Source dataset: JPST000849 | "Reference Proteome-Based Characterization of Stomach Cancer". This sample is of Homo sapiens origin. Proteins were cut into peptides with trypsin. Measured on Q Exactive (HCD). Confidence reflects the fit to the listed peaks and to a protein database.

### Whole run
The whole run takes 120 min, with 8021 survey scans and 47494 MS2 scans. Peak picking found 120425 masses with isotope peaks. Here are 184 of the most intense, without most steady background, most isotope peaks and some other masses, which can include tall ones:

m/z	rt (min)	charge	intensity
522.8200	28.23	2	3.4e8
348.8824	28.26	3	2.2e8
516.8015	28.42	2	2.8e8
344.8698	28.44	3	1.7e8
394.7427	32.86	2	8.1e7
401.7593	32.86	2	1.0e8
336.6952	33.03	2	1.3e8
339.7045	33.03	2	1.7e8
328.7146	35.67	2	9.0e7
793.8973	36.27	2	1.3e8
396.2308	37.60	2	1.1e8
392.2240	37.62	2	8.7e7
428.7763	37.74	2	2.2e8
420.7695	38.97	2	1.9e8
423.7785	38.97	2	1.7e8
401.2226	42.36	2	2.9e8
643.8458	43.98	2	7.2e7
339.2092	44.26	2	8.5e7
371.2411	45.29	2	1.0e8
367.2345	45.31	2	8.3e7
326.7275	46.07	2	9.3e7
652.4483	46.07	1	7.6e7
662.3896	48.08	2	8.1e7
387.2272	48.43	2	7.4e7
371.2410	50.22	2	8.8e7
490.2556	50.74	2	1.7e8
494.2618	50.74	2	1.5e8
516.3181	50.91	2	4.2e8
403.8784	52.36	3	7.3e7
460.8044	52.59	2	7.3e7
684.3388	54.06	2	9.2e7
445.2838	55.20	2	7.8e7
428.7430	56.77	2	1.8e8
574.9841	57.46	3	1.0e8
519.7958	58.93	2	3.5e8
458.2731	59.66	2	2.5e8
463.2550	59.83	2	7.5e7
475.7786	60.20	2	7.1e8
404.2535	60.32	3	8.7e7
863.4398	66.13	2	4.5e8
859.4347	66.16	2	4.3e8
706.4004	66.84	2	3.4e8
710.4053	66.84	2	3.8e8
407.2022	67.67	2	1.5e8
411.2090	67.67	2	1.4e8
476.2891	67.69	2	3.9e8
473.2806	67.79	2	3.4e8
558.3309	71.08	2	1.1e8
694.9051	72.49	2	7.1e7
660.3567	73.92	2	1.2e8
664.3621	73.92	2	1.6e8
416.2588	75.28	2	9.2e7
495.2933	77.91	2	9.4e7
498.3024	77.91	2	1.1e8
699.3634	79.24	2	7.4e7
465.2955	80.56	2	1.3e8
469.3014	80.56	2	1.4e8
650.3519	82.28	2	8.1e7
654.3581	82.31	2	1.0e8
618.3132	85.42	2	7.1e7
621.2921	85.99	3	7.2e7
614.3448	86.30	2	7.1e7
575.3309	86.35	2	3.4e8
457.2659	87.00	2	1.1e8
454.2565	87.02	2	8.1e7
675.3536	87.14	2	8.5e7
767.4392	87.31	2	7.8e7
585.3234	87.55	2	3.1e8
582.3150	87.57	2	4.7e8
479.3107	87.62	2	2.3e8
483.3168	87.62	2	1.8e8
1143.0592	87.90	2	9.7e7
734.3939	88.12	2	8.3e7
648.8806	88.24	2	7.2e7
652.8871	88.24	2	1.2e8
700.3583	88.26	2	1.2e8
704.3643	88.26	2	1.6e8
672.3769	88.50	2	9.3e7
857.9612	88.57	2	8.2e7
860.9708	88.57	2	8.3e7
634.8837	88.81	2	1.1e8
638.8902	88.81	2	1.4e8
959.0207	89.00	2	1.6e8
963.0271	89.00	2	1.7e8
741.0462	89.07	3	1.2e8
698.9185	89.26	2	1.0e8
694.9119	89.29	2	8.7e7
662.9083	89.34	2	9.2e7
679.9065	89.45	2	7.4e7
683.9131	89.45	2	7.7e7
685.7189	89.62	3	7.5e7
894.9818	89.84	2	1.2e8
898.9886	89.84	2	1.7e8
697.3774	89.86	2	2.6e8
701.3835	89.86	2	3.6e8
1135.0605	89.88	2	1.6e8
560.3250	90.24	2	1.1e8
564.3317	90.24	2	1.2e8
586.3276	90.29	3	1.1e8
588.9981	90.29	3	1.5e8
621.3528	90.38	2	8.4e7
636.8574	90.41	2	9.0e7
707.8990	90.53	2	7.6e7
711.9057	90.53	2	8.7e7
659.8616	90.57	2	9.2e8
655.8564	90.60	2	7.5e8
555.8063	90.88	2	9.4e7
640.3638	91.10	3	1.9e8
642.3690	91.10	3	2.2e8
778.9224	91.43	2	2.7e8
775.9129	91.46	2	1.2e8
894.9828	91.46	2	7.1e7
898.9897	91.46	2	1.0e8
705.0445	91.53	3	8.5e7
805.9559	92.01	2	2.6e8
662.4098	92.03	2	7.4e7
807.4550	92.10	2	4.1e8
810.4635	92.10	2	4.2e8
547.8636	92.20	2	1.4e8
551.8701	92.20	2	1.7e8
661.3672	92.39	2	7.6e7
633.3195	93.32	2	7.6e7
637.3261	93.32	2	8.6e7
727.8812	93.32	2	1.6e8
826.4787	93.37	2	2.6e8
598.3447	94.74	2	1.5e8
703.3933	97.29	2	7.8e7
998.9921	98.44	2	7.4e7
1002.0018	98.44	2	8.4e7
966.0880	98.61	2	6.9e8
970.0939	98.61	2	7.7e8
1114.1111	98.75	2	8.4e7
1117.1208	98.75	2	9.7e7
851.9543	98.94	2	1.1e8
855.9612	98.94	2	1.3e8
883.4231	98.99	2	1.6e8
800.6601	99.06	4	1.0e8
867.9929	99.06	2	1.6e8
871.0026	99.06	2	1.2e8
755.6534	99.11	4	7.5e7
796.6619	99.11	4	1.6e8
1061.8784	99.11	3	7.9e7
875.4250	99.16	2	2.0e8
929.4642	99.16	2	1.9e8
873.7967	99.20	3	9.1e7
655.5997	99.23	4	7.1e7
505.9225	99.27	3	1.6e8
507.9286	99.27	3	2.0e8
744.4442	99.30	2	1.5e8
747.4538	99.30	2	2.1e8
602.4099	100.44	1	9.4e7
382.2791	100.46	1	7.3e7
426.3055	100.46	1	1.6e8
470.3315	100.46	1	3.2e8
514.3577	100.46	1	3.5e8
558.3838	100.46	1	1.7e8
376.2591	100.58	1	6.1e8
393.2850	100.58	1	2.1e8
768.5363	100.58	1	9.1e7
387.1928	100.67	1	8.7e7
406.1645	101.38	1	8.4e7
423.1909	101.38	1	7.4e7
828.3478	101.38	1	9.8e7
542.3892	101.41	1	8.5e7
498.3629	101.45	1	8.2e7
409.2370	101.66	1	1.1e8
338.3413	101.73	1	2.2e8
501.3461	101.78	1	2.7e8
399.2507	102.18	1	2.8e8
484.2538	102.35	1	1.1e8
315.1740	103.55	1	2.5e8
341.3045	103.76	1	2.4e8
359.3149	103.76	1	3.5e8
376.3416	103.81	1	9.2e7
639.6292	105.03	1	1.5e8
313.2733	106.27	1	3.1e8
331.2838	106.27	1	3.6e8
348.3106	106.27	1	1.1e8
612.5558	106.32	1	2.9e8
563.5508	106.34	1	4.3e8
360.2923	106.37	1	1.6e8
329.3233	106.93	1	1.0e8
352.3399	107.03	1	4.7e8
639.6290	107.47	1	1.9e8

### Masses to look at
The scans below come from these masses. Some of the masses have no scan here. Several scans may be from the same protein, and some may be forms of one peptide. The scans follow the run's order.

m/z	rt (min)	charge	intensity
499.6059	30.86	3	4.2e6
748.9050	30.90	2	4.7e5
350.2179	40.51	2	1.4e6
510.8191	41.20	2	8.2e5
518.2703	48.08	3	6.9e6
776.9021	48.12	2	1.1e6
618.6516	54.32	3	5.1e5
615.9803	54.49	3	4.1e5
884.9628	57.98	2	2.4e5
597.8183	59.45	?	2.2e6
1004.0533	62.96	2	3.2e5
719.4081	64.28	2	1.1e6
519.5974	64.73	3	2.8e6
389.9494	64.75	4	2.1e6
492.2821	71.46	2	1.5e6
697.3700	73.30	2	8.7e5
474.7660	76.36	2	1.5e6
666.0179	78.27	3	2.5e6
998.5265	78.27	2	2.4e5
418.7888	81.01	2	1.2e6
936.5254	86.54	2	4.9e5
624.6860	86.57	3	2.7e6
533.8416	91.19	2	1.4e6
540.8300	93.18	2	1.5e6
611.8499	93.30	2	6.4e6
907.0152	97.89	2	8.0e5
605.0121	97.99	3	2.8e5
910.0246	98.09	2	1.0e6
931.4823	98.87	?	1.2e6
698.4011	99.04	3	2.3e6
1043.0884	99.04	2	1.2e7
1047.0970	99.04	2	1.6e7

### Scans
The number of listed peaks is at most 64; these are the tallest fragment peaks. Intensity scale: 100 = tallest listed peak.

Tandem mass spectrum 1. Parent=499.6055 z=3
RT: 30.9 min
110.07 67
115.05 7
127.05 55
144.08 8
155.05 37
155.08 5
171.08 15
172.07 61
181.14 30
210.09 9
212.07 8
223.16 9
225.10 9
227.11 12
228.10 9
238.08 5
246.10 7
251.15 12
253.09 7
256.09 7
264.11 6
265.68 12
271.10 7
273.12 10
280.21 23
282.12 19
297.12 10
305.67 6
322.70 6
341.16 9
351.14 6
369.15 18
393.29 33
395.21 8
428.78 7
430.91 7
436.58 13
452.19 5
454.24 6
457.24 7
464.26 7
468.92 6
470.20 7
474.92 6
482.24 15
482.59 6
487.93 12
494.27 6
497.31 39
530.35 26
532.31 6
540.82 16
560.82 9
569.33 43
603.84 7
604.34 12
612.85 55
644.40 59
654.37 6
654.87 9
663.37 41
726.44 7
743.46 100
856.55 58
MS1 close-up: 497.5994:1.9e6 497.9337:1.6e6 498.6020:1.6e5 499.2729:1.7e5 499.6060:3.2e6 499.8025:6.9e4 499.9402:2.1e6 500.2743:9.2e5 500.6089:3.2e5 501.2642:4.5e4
What it could be:
  GNTSGSHIVNHLVR(+6) (0.99)
From: Regulator of nonsense transcripts 1 (UPF1, Q92900)
Fragment ions: 181.14 = y1, 280.21 = y2, 393.29 = y3, 530.35 = y4, 265.68 = y4 2+, 644.40 = y5, 322.70 = y5 2+, 743.46 = y6, 856.55 = y7, 428.78 = y7 2+, 497.31 = y8 2+, 540.82 = y9 2+, 569.33 = y10 2+, 612.85 = y11 2+, 663.37 = y12 2+, 172.07 = b2, 273.12 = b3, 726.44 = y6-NH3, 532.31 = y9-NH3 2+, 560.82 = y10-NH3 2+, 603.84 = y11-H2O 2+, 654.37 = y12-H2O 2+, 654.87 = y12-NH3 2+, 155.05 = b2-NH3, 256.09 = b3-NH3, 144.08 = a2, 223.16 = int(HI-CO), 225.10 = int(SH), 251.15 = int(HI), 264.11 = int(GSH-H2O), 282.12 = int(GSH), 369.15 = int(SGSH), 395.21 = int(GSHI), 464.26 = int(HIVN), 110.07 = imm. H

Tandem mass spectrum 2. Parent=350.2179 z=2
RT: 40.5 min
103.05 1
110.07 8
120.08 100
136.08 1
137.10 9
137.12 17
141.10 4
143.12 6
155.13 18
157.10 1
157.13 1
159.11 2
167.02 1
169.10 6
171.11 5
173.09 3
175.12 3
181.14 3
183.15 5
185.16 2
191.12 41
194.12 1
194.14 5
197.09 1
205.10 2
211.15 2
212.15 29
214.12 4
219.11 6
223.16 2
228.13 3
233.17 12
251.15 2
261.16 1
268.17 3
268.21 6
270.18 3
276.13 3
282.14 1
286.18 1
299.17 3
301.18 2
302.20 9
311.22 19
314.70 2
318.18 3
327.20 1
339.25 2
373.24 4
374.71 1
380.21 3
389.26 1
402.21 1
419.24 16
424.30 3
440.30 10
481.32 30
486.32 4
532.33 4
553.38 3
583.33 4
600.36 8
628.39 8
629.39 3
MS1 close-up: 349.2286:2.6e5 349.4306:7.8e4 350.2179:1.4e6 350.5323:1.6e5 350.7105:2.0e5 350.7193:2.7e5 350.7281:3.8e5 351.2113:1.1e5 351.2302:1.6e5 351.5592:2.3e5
What it could be:
  AFGLVGK(+8) (0.99)
From: Sodium-coupled neutral amino acid symporter 2 (SLC38A2, Q96QD8)
Fragment ions: 155.13 = y1, 212.15 = y2, 311.22 = y3, 424.30 = y4, 481.32 = y5, 628.39 = y6, 314.70 = y6 2+, 219.11 = b2, 276.13 = b3, 137.12 = y1-H2O, 194.14 = y2-H2O, 191.12 = a2, 143.12 = int(GL-CO), 157.10 = int(VG), 171.11 = int(GL), 205.10 = int(FG), 270.18 = int(GLV), 318.18 = int(FGL), 327.20 = int(GLVG), 120.08 = imm. F

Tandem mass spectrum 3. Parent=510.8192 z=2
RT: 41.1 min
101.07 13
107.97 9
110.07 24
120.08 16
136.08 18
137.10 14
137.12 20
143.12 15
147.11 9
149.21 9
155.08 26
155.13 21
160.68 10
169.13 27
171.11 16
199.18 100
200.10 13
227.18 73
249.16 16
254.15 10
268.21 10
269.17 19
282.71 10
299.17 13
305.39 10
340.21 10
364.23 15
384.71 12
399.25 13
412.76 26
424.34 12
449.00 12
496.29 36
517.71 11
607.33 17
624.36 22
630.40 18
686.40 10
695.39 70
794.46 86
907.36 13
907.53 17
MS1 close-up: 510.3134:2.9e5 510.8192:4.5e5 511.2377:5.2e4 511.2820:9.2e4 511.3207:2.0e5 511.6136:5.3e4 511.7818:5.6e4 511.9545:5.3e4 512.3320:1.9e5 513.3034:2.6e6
What it could be:
  ILVAQGGLGGK(+8) (0.99)
From: GTP-binding protein 10 (GTPBP10, A4D1E9)
Fragment ions: 155.13 = y1, 269.17 = y3, 496.29 = y6, 624.36 = y7, 695.39 = y8, 794.46 = y9, 227.18 = b2, 137.12 = y1-H2O, 607.33 = y7-NH3, 199.18 = a2, 143.12 = int(VA-CO), 171.11 = int(VA), 200.10 = int(AQ), 299.17 = int(VAQ), 101.07 = imm. Q

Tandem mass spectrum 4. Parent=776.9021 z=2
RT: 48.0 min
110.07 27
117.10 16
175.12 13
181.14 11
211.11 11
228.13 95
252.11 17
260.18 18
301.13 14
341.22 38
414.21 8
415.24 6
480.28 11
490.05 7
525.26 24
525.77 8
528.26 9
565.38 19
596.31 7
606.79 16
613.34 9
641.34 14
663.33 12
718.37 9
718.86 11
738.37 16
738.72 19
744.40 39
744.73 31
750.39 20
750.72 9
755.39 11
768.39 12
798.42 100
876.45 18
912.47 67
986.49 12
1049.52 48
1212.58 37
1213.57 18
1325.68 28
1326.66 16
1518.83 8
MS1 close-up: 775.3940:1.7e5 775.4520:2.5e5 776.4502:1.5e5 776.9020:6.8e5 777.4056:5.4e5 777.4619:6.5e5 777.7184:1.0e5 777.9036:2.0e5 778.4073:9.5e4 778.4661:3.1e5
What it could be:
  VQIYHNPTANSFR(+6) (0.99)
From: Vasodilator-stimulated phosphoprotein (VASP, P50552)
Fragment ions: 181.14 = y1, 415.24 = y3, 798.42 = y7, 912.47 = y8, 1049.52 = y9, 525.26 = y9 2+, 1212.58 = y10, 606.79 = y10 2+, 1325.68 = y11, 663.33 = y11 2+, 228.13 = b2, 341.22 = b3, 641.34 = b5, 755.39 = b6, 718.37 = y12-H2O 2+, 718.86 = y12-NH3 2+, 211.11 = b2-NH3, 613.34 = a5, 768.39 = precursor-NH3 2+, 252.11 = int(HN), 301.13 = int(YH), 414.21 = int(IYH), 528.26 = int(IYHN), 110.07 = imm. H

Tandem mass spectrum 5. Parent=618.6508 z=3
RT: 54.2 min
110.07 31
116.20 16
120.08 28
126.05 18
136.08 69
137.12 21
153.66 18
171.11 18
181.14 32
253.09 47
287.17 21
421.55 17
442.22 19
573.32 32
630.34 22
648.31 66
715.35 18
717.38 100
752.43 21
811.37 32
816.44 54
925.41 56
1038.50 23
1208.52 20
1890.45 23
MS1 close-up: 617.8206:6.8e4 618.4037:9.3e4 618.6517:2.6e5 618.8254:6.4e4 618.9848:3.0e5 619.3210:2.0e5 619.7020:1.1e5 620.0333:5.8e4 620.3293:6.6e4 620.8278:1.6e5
What it could be:
  DHPALNYNIVSGPPSHK(+8) (0.99)
From: Serine palmitoyltransferase 1 (SPTLC1, O15269)
Fragment ions: 573.32 = y5, 287.17 = y5 2+, 630.34 = y6, 717.38 = y7, 816.44 = y8, 253.09 = b2, 648.31 = b6, 811.37 = b7, 925.41 = b8, 1038.50 = b9, 137.12 = y1-H2O, 110.07 = imm. H, 136.08 = imm. Y

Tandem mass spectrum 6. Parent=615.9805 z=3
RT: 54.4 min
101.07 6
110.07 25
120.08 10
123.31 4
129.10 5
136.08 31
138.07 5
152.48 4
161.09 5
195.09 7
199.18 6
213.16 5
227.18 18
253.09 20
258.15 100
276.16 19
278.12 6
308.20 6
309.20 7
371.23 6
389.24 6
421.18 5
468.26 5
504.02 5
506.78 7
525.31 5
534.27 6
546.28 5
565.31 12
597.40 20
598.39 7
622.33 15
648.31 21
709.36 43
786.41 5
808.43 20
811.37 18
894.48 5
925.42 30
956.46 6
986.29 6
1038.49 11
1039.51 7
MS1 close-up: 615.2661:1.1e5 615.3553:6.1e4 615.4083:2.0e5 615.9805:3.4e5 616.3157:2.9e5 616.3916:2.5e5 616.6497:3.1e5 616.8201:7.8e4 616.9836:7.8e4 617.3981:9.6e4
Against scan 5, this peptide measures about 8.01 Da lighter. Recurring here: scan 5's b2, b6, b7, b8 and b9. Shifted by that mass: scan 5's y5 to 565.31, y6 to 622.33, y7 to 709.36, y8 to 808.43.
What it could be:
  DHPALNYNIVSGPPSHK (0.99)
From: Serine palmitoyltransferase 1 (SPTLC1, O15269)
Fragment ions: 468.26 = y4, 565.31 = y5, 622.33 = y6, 709.36 = y7, 808.43 = y8, 253.09 = b2, 421.18 = b4, 534.27 = b5, 648.31 = b6, 811.37 = b7, 925.42 = b8, 1038.49 = b9, 129.10 = y1-H2O, 213.16 = int(IV), 278.12 = int(NY), 110.07 = imm. H, 136.08 = imm. Y

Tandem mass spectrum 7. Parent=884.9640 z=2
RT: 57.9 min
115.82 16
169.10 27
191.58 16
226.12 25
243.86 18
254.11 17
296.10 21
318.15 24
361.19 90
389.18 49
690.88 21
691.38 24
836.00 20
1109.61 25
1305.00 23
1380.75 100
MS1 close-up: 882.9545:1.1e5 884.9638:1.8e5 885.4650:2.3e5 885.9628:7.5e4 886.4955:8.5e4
What it could be:
  APGYPSSPVTTASGTTLR(+6) (0.60)
From: Chromodomain-helicase-DNA-binding protein 8 (CHD8, Q9HCK8), if the peptide is right
Fragment ions: 1380.75 = y14, 690.88 = y14 2+, 169.10 = b2, 226.12 = b3, 389.18 = b4, 361.19 = a4, 318.15 = int(PGY), 691.38 = y14 2+ isotope

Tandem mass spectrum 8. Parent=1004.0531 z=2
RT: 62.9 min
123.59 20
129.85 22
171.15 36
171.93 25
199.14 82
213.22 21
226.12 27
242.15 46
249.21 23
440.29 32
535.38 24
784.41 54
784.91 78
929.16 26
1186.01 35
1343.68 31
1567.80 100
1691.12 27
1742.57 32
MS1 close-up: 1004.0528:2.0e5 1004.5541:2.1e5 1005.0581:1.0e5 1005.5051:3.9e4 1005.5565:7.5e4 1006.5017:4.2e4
What it could be:
  VVLQPQAGSSQGASSGLSVVK(+8) (0.60)
From: Chromodomain-helicase-DNA-binding protein 8 (CHD8, Q9HCK8), if the peptide is right
Fragment ions: 784.41 = y17 2+, 199.14 = b2, 440.29 = b4, 1567.80 = b17, 171.15 = a2, 226.12 = int(QP), 242.15 = int(LQ), 784.91 = y17 2+ isotope

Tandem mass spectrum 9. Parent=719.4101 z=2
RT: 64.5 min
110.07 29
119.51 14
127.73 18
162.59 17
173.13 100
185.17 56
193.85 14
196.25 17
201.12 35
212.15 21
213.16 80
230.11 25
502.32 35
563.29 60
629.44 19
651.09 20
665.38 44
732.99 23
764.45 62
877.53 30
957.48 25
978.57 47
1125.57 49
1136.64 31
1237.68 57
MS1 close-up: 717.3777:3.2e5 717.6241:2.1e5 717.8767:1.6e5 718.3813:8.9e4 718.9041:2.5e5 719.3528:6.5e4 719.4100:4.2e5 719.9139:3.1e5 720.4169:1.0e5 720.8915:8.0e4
What it could be:
  TVTSATIVYHLAR(+6) (0.99)
From: Regulator of nonsense transcripts 1 (UPF1, Q92900)
Fragment ions: 502.32 = y4, 665.38 = y5, 764.45 = y6, 877.53 = y7, 978.57 = y8, 1136.64 = y10, 1237.68 = y11, 201.12 = b2, 173.13 = a2, 110.07 = imm. H

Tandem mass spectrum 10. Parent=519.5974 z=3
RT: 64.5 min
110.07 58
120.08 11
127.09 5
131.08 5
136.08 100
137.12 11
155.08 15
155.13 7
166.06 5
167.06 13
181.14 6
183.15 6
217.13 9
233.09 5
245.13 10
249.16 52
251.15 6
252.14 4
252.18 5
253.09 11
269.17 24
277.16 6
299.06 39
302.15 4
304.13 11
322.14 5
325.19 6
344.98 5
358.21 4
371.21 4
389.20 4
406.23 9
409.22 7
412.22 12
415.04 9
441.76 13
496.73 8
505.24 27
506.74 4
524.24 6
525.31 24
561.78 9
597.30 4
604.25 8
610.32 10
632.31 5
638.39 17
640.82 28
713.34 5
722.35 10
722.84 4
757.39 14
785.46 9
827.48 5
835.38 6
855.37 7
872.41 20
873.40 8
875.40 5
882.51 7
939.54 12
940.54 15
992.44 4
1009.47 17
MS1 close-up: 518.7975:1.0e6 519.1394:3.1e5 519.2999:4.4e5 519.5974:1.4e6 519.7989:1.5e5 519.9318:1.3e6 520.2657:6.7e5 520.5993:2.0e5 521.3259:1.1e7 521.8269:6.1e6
What it could be:
  LYSAIHDFGFHNK(+8) (0.99)
From: Annexin A10 (ANXA10, Q9UJ72)
Fragment ions: 155.13 = y1, 269.17 = y2, 406.23 = y3, 610.32 = y5, 757.39 = y6, 872.41 = y7, 1009.47 = y8, 505.24 = y8 2+, 561.78 = y9 2+, 597.30 = y10 2+, 640.82 = y11 2+, 722.35 = y12 2+, 277.16 = b2, 137.12 = y1-H2O, 252.14 = y2-NH3, 389.20 = y3-NH3, 992.44 = y8-NH3, 496.73 = y8-NH3 2+, 632.31 = y11-NH3 2+, 249.16 = a2, 251.15 = int(IH), 253.09 = int(HD), 304.13 = int(YSA-H2O), 322.14 = int(YSA), 409.22 = int(SAIH), 110.07 = imm. H, 120.08 = imm. F, 136.08 = imm. Y

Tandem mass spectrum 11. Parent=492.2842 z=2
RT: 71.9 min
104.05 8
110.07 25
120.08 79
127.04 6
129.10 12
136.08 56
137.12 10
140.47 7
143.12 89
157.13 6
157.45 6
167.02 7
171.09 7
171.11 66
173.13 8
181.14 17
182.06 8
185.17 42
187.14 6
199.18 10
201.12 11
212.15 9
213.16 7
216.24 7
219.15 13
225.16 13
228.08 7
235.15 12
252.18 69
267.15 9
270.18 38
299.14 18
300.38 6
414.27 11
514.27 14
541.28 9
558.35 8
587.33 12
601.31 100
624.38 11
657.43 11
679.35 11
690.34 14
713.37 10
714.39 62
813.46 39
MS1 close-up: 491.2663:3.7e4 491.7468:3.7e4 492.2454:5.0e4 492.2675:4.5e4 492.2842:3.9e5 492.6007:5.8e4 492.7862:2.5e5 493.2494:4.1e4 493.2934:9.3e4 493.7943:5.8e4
What it could be:
  GIVISFDAR(+6) (0.99)
From: Phosphopentomutase (PGM2, Q96G03)
Fragment ions: 181.14 = y1, 252.18 = y2, 514.27 = y4, 601.31 = y5, 714.39 = y6, 813.46 = y7, 171.11 = b2, 270.18 = b3, 235.15 = y2-NH3, 143.12 = a2, 173.13 = int(IS-CO), 185.17 = int(IV-CO), 201.12 = int(IS), 213.16 = int(IV), 120.08 = imm. F

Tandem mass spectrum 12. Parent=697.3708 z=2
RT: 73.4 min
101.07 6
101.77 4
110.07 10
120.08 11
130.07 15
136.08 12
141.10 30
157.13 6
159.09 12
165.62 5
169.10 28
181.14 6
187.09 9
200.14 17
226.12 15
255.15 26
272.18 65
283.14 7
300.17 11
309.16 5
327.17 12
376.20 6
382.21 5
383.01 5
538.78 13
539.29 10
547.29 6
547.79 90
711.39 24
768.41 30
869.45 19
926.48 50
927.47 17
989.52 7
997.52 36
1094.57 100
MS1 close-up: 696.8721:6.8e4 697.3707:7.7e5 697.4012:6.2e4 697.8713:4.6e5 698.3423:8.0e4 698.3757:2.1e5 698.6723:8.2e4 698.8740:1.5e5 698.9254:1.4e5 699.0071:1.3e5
What it could be:
  WLPAGTGPQAFSR(+6) (0.99)
From: Vasodilator-stimulated phosphoprotein (VASP, P50552)
Fragment ions: 181.14 = y1, 711.39 = y6, 768.41 = y7, 926.48 = y9, 997.52 = y10, 1094.57 = y11, 547.79 = y11 2+, 300.17 = b2, 376.20 = y7-NH3 2+, 538.78 = y11-H2O 2+, 272.18 = a2, 141.10 = int(PA-CO), 169.10 = int(PA), 226.12 = int(PQ), 327.17 = int(PAGT), 101.07 = imm. Q, 120.08 = imm. F, 159.09 = imm. W

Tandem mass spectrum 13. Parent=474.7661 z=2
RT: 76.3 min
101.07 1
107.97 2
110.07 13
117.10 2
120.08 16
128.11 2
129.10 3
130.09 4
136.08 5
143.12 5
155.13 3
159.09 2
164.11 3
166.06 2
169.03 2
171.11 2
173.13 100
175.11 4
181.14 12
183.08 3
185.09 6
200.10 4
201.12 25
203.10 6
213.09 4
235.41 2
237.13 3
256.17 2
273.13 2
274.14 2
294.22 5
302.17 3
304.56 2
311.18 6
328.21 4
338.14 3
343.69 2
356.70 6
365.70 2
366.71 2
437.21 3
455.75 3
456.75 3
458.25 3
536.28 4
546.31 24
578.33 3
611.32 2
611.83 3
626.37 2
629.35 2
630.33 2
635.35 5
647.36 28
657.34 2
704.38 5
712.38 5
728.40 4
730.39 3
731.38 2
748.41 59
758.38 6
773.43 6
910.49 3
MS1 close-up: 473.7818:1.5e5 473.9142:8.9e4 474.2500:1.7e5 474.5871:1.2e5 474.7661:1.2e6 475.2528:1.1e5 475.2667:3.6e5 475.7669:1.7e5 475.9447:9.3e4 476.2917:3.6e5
What it could be:
  SLTTAFFR(+6) (0.99)
From: Ras-related protein Rab-27B (RAB27B, O00194) (or a close relative)
Fragment ions: 181.14 = y1, 328.21 = y2, 546.31 = y4, 647.36 = y5, 748.41 = y6, 201.12 = b2, 302.17 = b3, 164.11 = y1-NH3, 311.18 = y2-NH3, 458.25 = y3-NH3, 629.35 = y5-H2O, 630.33 = y5-NH3, 731.38 = y6-NH3, 365.70 = y6-H2O 2+, 173.13 = a2, 175.11 = int(TT-CO), 185.09 = int(TT-H2O), 203.10 = int(TT), 274.14 = int(TTA), 120.08 = imm. F

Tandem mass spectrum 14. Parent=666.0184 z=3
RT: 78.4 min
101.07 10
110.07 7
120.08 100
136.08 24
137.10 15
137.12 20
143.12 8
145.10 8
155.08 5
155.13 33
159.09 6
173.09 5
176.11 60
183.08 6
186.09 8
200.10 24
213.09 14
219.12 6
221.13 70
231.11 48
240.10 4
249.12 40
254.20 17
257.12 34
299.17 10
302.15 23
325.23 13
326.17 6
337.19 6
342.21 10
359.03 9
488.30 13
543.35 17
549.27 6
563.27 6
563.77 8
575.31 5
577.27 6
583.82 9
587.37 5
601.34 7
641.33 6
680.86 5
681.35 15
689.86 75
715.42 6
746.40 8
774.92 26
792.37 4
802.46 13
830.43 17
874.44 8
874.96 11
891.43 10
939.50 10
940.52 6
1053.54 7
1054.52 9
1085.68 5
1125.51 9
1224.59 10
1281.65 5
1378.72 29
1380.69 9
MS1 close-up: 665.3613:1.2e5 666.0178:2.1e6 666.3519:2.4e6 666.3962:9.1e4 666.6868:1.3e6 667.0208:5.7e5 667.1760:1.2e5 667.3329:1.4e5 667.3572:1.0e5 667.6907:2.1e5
What it could be:
  FTAQGLPDLNHSQVYAVK(+8) (0.99)
From: Regulator of nonsense transcripts 1 (UPF1, Q92900)
Fragment ions: 155.13 = y1, 254.20 = y2, 325.23 = y3, 488.30 = y4, 587.37 = y5, 715.42 = y6, 802.46 = y7, 939.50 = y8, 583.82 = y10 2+, 1281.65 = y11, 641.33 = y11 2+, 1378.72 = y12, 689.86 = y12 2+, 746.40 = y13 2+, 774.92 = y14 2+, 249.12 = b2, 137.12 = y1-H2O, 575.31 = y10-NH3 2+, 680.86 = y12-H2O 2+, 681.35 = y12-NH3 2+, 830.43 = y15-NH3 2+, 231.11 = b2-H2O, 302.15 = b3-H2O, 221.13 = a2, 145.10 = int(TA-CO), 155.08 = int(TA-H2O), 173.09 = int(TA), 186.09 = int(QG), 200.10 = int(AQ), 213.09 = int(PD), 257.12 = int(AQG), 299.17 = int(QGL), 326.17 = int(LPD), 101.07 = imm. Q, 110.07 = imm. H, 120.08 = imm. F, 136.08 = imm. Y

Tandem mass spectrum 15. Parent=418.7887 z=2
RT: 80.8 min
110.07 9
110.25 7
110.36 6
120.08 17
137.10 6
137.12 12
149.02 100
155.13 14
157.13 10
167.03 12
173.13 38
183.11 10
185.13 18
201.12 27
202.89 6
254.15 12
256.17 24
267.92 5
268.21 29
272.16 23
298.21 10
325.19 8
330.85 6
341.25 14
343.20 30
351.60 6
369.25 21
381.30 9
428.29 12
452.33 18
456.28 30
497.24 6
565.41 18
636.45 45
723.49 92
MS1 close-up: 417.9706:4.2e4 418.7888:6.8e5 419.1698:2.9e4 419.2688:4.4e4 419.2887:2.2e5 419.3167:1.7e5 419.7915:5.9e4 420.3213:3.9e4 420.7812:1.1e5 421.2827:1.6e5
What it could be:
  ISALALLK(+8) (0.99)
From: COP9 signalosome complex subunit 5 (COPS5, Q92905)
Fragment ions: 155.13 = y1, 268.21 = y2, 381.30 = y3, 452.33 = y4, 565.41 = y5, 636.45 = y6, 723.49 = y7, 201.12 = b2, 272.16 = b3, 456.28 = b5, 137.12 = y1-H2O, 183.11 = b2-H2O, 254.15 = b3-H2O, 173.13 = a2, 428.29 = a5, 157.13 = int(AL-CO), 185.13 = int(AL), 256.17 = int(ALA), 298.21 = int(LAL), 343.20 = int(SALA), 369.25 = int(ALAL)

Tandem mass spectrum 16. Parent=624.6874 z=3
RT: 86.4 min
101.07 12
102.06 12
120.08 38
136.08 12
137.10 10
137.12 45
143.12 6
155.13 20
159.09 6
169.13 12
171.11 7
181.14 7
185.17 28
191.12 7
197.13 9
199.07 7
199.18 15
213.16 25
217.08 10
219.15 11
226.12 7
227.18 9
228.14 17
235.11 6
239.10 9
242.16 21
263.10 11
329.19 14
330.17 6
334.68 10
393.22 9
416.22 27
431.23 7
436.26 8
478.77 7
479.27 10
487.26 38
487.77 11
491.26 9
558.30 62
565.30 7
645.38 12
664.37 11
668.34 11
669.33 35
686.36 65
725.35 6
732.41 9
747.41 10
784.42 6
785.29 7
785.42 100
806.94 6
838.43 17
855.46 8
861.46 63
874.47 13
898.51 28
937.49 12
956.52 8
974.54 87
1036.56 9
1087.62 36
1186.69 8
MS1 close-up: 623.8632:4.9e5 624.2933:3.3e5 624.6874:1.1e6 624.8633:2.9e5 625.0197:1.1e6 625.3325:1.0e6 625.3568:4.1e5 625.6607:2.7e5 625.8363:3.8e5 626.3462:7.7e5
What it could be:
  K(+8)PAGPSVSELIVQAASSSK(+8) (0.99)
From: Histone H1.1 (H1-1, Q02539)
Fragment ions: 155.13 = y1, 242.16 = y2, 329.19 = y3, 416.22 = y4, 487.26 = y5, 558.30 = y6, 686.36 = y7, 785.42 = y8, 393.22 = y8 2+, 898.51 = y9, 645.38 = b7, 732.41 = b8, 861.46 = b9, 431.23 = b9 2+, 974.54 = b10, 487.77 = b10 2+, 1087.62 = b11, 1186.69 = b12, 137.12 = y1-H2O, 668.34 = y7-H2O, 669.33 = y7-NH3, 334.68 = y7-H2O 2+, 478.77 = b10-H2O 2+, 806.94 = b17-H2O 2+, 185.17 = int(IV-CO), 199.07 = int(SE-H2O), 199.18 = int(LI-CO), 213.16 = int(IV), 217.08 = int(SE), 226.12 = int(PAG), 227.18 = int(LI), 228.14 = int(VQ), 330.17 = int(SEL), 101.07 = imm. Q, 102.06 = imm. E

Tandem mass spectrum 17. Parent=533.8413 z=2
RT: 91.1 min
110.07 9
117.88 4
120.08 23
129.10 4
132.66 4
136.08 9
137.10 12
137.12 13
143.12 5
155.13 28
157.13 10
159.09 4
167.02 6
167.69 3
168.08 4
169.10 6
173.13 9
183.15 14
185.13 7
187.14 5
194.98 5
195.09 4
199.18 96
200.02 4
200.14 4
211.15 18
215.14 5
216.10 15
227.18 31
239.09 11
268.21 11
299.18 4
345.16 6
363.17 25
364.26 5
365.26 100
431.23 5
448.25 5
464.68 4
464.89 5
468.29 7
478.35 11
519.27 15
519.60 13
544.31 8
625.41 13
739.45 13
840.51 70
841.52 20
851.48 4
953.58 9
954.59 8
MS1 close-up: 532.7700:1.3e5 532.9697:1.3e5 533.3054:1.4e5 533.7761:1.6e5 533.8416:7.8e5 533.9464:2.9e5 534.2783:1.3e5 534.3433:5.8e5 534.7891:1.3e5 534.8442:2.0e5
What it could be:
  LLTNFLPLK(+8) (0.99)
From: GTP-binding protein 10 (GTPBP10, A4D1E9)
Fragment ions: 155.13 = y1, 268.21 = y2, 365.26 = y3, 478.35 = y4, 625.41 = y5, 739.45 = y6, 840.51 = y7, 227.18 = b2, 137.12 = y1-H2O, 468.29 = y8-H2O 2+, 199.18 = a2, 183.15 = int(LP-CO), 187.14 = int(LT-CO), 211.15 = int(LP), 215.14 = int(LT), 216.10 = int(TN), 345.16 = int(TNF-H2O), 363.17 = int(TNF), 120.08 = imm. F

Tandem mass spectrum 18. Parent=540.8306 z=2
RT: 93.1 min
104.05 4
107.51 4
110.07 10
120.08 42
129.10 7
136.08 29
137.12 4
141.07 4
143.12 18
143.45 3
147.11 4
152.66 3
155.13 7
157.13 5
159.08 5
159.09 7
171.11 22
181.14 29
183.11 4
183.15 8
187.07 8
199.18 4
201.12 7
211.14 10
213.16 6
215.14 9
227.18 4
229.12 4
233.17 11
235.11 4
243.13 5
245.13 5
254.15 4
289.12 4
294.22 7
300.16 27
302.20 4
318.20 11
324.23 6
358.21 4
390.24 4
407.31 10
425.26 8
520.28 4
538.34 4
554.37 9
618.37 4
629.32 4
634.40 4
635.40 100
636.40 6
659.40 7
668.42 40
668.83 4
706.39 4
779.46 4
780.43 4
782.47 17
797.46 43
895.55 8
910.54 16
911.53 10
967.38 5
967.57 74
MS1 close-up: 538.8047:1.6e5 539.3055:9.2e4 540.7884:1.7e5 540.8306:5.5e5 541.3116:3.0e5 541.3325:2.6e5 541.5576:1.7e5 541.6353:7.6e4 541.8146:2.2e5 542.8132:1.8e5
What it could be:
  IGLENFLLR(+6) (0.99)
From: Sorting nexin-4 (SNX4, O95219)
Fragment ions: 181.14 = y1, 294.22 = y2, 407.31 = y3, 554.37 = y4, 668.42 = y5, 797.46 = y6, 910.54 = y7, 967.57 = y8, 171.11 = b2, 779.46 = y6-H2O, 780.43 = y6-NH3, 143.12 = a2, 199.18 = int(LL-CO), 215.14 = int(LE-CO), 227.18 = int(LL), 243.13 = int(LE), 300.16 = int(GLE), 120.08 = imm. F

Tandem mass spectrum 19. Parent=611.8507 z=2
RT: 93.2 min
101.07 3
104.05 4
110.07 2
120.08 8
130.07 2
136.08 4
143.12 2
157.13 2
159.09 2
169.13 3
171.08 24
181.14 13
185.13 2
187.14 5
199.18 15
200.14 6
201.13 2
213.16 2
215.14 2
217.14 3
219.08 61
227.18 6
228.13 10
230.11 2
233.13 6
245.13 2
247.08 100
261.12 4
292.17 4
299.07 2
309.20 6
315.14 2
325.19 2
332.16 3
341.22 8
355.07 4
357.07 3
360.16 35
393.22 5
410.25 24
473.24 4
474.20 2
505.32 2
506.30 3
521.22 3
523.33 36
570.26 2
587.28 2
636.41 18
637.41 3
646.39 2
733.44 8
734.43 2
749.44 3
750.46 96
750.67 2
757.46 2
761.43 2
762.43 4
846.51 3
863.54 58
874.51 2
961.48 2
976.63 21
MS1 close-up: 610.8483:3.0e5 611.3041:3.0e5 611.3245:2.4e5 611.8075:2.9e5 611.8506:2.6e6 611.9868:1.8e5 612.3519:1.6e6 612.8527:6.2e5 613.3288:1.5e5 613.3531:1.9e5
What it could be:
  DMLINILTQR(+6) (0.99)
From: Annexin A10 (ANXA10, Q9UJ72)
Fragment ions: 181.14 = y1, 309.20 = y2, 410.25 = y3, 523.33 = y4, 636.41 = y5, 750.46 = y6, 863.54 = y7, 976.63 = y8, 247.08 = b2, 360.16 = b3, 473.24 = b4, 587.28 = b5, 292.17 = y2-NH3, 393.22 = y3-NH3, 505.32 = y4-H2O, 506.30 = y4-NH3, 733.44 = y6-NH3, 570.26 = b5-NH3, 219.08 = a2, 332.16 = a3, 187.14 = int(LT-CO), 199.18 = int(LI-CO), 200.14 = int(IN-CO), 215.14 = int(LT), 217.14 = int(ML-CO), 227.18 = int(LI), 228.13 = int(IN), 230.11 = int(TQ), 245.13 = int(ML), 341.22 = int(LIN), 101.07 = imm. Q, 104.05 = imm. M

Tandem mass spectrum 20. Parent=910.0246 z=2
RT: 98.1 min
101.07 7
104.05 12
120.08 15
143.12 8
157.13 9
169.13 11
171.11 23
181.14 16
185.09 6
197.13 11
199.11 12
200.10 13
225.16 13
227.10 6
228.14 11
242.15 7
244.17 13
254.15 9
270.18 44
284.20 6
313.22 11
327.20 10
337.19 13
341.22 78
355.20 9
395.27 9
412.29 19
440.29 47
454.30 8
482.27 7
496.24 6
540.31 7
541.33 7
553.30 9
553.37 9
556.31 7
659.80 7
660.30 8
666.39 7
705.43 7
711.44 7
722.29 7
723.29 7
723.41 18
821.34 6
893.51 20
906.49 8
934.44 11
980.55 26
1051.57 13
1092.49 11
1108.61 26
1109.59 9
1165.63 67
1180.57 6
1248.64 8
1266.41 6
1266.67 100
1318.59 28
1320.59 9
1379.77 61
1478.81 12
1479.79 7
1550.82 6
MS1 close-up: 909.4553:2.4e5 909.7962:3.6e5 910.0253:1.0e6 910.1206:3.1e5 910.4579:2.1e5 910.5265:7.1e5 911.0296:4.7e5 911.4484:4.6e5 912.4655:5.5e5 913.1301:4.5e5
What it could be:
  GLVAVITGGASGLGLATAER(+6) (0.99)
From: 3-hydroxyacyl-CoA dehydrogenase type-2 (HSD17B10, Q99714)
Fragment ions: 181.14 = y1, 482.27 = y4, 553.30 = y5, 666.39 = y6, 723.41 = y7, 893.51 = y9, 980.55 = y10, 1051.57 = y11, 1108.61 = y12, 1165.63 = y13, 1266.67 = y14, 1379.77 = y15, 1478.81 = y16, 171.11 = b2, 270.18 = b3, 341.22 = b4, 440.29 = b5, 553.37 = b6, 711.44 = b8, 143.12 = a2, 313.22 = a4, 412.29 = a5, 228.14 = int(GLG), 242.15 = int(GLA), 284.20 = int(LVA)

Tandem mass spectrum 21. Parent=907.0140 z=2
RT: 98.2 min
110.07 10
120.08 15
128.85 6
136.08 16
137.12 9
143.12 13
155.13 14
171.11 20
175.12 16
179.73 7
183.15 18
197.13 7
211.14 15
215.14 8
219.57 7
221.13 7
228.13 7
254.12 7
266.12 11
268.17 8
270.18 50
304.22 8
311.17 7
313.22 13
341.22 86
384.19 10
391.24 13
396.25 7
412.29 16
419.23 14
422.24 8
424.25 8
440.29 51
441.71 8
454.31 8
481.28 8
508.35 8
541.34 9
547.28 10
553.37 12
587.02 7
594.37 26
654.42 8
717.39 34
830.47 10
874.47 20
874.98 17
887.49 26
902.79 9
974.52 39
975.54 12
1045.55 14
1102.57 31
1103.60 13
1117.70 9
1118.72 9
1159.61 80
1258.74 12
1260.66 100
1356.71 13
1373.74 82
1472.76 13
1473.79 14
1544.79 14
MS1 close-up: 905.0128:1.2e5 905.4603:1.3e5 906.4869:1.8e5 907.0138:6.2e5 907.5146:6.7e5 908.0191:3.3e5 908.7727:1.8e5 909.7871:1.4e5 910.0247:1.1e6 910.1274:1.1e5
Compared with scan 20, this peptide measures about 6.02 Da lighter. The peaks in common include that scan's b2, b3, b4, b5 and b6. Shifted by that mass: scan 20's y1 to 175.12, y5 to 547.28, y7 to 717.39, y9 to 887.49, y10 to 974.52.
What it could be:
  GLVAVITGGASGLGLATAER (0.99)
From: 3-hydroxyacyl-CoA dehydrogenase type-2 (HSD17B10, Q99714)
Fragment ions: 175.12 = y1, 547.28 = y5, 717.39 = y7, 830.47 = y8, 887.49 = y9, 974.52 = y10, 1045.55 = y11, 1102.57 = y12, 1159.61 = y13, 1260.66 = y14, 1373.74 = y15, 171.11 = b2, 270.18 = b3, 341.22 = b4, 440.29 = b5, 553.37 = b6, 654.42 = b7, 1356.71 = y15-NH3, 143.12 = a2, 313.22 = a4, 412.29 = a5, 197.13 = int(IT-H2O), 215.14 = int(IT), 228.13 = int(GLG)

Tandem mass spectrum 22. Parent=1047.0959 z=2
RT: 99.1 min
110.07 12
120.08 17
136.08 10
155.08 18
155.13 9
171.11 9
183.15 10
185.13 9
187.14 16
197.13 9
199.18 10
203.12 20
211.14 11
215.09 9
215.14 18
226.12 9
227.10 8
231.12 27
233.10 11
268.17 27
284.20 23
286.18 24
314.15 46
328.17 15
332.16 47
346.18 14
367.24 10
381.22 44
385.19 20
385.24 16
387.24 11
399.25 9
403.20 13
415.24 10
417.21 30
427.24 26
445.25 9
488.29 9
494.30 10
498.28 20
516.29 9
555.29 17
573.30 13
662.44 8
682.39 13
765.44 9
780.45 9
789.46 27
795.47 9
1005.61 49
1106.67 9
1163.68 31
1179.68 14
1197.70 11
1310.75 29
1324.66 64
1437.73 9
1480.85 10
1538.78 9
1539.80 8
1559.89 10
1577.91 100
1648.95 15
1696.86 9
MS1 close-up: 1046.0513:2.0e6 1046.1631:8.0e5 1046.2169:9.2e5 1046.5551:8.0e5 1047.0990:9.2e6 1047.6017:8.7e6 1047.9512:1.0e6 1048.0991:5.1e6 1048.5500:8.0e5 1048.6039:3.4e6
What it could be:
  VMTIAPGLFGTPLLTSLPEK(+8) (0.99)
From: 3-hydroxyacyl-CoA dehydrogenase type-2 (HSD17B10, Q99714)
Fragment ions: 155.13 = y1, 381.22 = y3, 494.30 = y4, 682.39 = y6, 795.47 = y7, 1005.61 = y9, 1106.67 = y10, 1163.68 = y11, 1310.75 = y12, 1480.85 = y14, 1577.91 = y15, 789.46 = y15 2+, 1648.95 = y16, 231.12 = b2, 332.16 = b3, 445.25 = b4, 516.29 = b5, 1559.89 = y15-H2O, 780.45 = y15-H2O 2+, 314.15 = b3-H2O, 427.24 = b4-H2O, 498.28 = b5-H2O, 765.44 = b8-H2O, 203.12 = a2, 488.29 = a5, 155.08 = int(PG), 171.11 = int(GL), 183.15 = int(PL-CO), 185.13 = int(IA), 187.14 = int(TI-CO), 197.13 = int(TI-H2O), 211.14 = int(PL), 215.09 = int(MT-H2O), 215.14 = int(TI), 226.12 = int(APG), 227.10 = int(PE), 233.10 = int(MT), 268.17 = int(PGL), 286.18 = int(TIA), 328.17 = int(MTI-H2O), 346.18 = int(MTI), 403.20 = int(FGTP), 415.24 = int(PGLF), 573.30 = int(PGLFGT), 120.08 = imm. F

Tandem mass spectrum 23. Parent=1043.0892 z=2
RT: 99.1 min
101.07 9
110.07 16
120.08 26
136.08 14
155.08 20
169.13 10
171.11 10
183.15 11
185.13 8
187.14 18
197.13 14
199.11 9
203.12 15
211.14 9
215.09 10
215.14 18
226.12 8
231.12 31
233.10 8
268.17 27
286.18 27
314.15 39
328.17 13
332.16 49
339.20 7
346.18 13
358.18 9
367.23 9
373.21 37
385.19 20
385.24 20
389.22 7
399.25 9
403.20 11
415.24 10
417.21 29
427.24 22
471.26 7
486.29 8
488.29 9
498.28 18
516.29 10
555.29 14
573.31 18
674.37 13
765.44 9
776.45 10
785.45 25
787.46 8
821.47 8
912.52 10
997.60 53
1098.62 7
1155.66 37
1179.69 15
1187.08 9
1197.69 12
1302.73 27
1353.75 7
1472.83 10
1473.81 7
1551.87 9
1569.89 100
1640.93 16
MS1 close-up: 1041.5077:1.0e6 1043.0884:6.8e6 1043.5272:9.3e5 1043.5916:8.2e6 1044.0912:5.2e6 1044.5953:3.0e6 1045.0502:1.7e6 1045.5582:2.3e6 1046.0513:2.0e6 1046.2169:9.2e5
Against scan 22, the neutral mass is about 8.01 Da lighter. Recurring here: scan 22's b2, b3 and b5. Moved by the same mass: scan 22's y3 to 373.21, y4 to 486.29, y6 to 674.37, y7 to 787.46, y9 to 997.60.
What it could be:
  VMTIAPGLFGTPLLTSLPEK (0.99)
From: 3-hydroxyacyl-CoA dehydrogenase type-2 (HSD17B10, Q99714)
Fragment ions: 373.21 = y3, 486.29 = y4, 674.37 = y6, 787.46 = y7, 997.60 = y9, 1155.66 = y11, 1302.73 = y12, 1472.83 = y14, 1569.89 = y15, 785.45 = y15 2+, 1640.93 = y16, 231.12 = b2, 332.16 = b3, 516.29 = b5, 1551.87 = y15-H2O, 776.45 = y15-H2O 2+, 314.15 = b3-H2O, 427.24 = b4-H2O, 498.28 = b5-H2O, 203.12 = a2, 488.29 = a5, 155.08 = int(PG), 171.11 = int(GL), 183.15 = int(PL-CO), 185.13 = int(IA), 187.14 = int(TI-CO), 197.13 = int(TI-H2O), 199.11 = int(TP), 211.14 = int(PL), 215.09 = int(MT-H2O), 215.14 = int(TI), 226.12 = int(APG), 233.10 = int(MT), 268.17 = int(PGL), 286.18 = int(TIA), 328.17 = int(MTI-H2O), 339.20 = int(IAPG), 346.18 = int(MTI), 403.20 = int(FGTP), 415.24 = int(PGLF), 120.08 = imm. F

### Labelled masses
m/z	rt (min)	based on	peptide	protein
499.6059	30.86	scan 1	GNTSGSHIVNHLVR(+6)	UPF1
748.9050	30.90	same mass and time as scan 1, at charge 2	GNTSGSHIVNHLVR(+6)	UPF1
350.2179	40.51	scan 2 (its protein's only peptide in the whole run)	AFGLVGK(+8)	SLC38A2 (rests on one peptide)
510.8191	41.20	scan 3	ILVAQGGLGGK(+8)	GTPBP10
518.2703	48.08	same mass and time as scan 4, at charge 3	VQIYHNPTANSFR(+6)	VASP
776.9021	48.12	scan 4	VQIYHNPTANSFR(+6)	VASP
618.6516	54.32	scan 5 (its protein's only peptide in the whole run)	DHPALNYNIVSGPPSHK(+8)	SPTLC1 (rests on one peptide)
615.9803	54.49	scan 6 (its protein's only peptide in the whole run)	DHPALNYNIVSGPPSHK	SPTLC1 (rests on one peptide)
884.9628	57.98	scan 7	APGYPSSPVTTASGTTLR(+6) (uncertain)	CHD8, if the peptide is right
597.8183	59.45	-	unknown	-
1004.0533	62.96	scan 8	VVLQPQAGSSQGASSGLSVVK(+8) (uncertain)	CHD8, if the peptide is right
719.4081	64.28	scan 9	TVTSATIVYHLAR(+6)	UPF1
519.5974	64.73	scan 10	LYSAIHDFGFHNK(+8)	ANXA10
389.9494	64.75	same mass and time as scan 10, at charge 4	LYSAIHDFGFHNK(+8)	ANXA10
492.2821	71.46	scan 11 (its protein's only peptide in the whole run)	GIVISFDAR(+6)	PGM2 (rests on one peptide)
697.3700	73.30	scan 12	WLPAGTGPQAFSR(+6)	VASP
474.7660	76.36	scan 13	SLTTAFFR(+6)	RAB27B (or a close relative)
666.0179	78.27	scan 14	FTAQGLPDLNHSQVYAVK(+8)	UPF1
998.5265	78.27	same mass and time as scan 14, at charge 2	FTAQGLPDLNHSQVYAVK(+8)	UPF1
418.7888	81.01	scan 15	ISALALLK(+8)	COPS5
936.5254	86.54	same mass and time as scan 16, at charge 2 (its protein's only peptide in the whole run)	K(+8)PAGPSVSELIVQAASSSK(+8)	H1-1 (rests on one peptide)
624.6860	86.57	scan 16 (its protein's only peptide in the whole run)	K(+8)PAGPSVSELIVQAASSSK(+8)	H1-1 (rests on one peptide)
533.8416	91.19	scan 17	LLTNFLPLK(+8)	GTPBP10
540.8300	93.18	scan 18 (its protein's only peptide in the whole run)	IGLENFLLR(+6)	SNX4 (rests on one peptide)
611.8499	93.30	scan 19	DMLINILTQR(+6)	ANXA10
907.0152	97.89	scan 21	GLVAVITGGASGLGLATAER	HSD17B10
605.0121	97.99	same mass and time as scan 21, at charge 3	GLVAVITGGASGLGLATAER	HSD17B10
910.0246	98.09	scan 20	GLVAVITGGASGLGLATAER(+6)	HSD17B10
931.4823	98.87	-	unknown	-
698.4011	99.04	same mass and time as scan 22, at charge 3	VMTIAPGLFGTPLLTSLPEK(+8)	HSD17B10
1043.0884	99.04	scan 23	VMTIAPGLFGTPLLTSLPEK	HSD17B10
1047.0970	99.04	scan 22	VMTIAPGLFGTPLLTSLPEK(+8)	HSD17B10

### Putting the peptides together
- Scans 1, 9 and 14: 3 peptides of Regulator of nonsense transcripts 1 (UPF1, Q92900). These scans cover residues 149-162, 474-491 and 510-522 of its 1129 residues.
- Scans 3 and 17: 2 peptides of GTP-binding protein 10 (GTPBP10, A4D1E9). These scans cover residues 116-135 of its 387 residues.
- Scans 4 and 12: 2 peptides of Vasodilator-stimulated phosphoprotein (VASP, P50552). These scans cover residues 23-48 of its 380 residues.
- Scans 10 and 19: 2 peptides of Annexin A10 (ANXA10, Q9UJ72). These scans cover residues 38-47 and 256-268 of its 324 residues.
- Scans 20, 21, 22 and 23: 2 peptides of 3-hydroxyacyl-CoA dehydrogenase type-2 (HSD17B10, Q99714). These scans cover residues 10-29 and 193-212 of its 261 residues.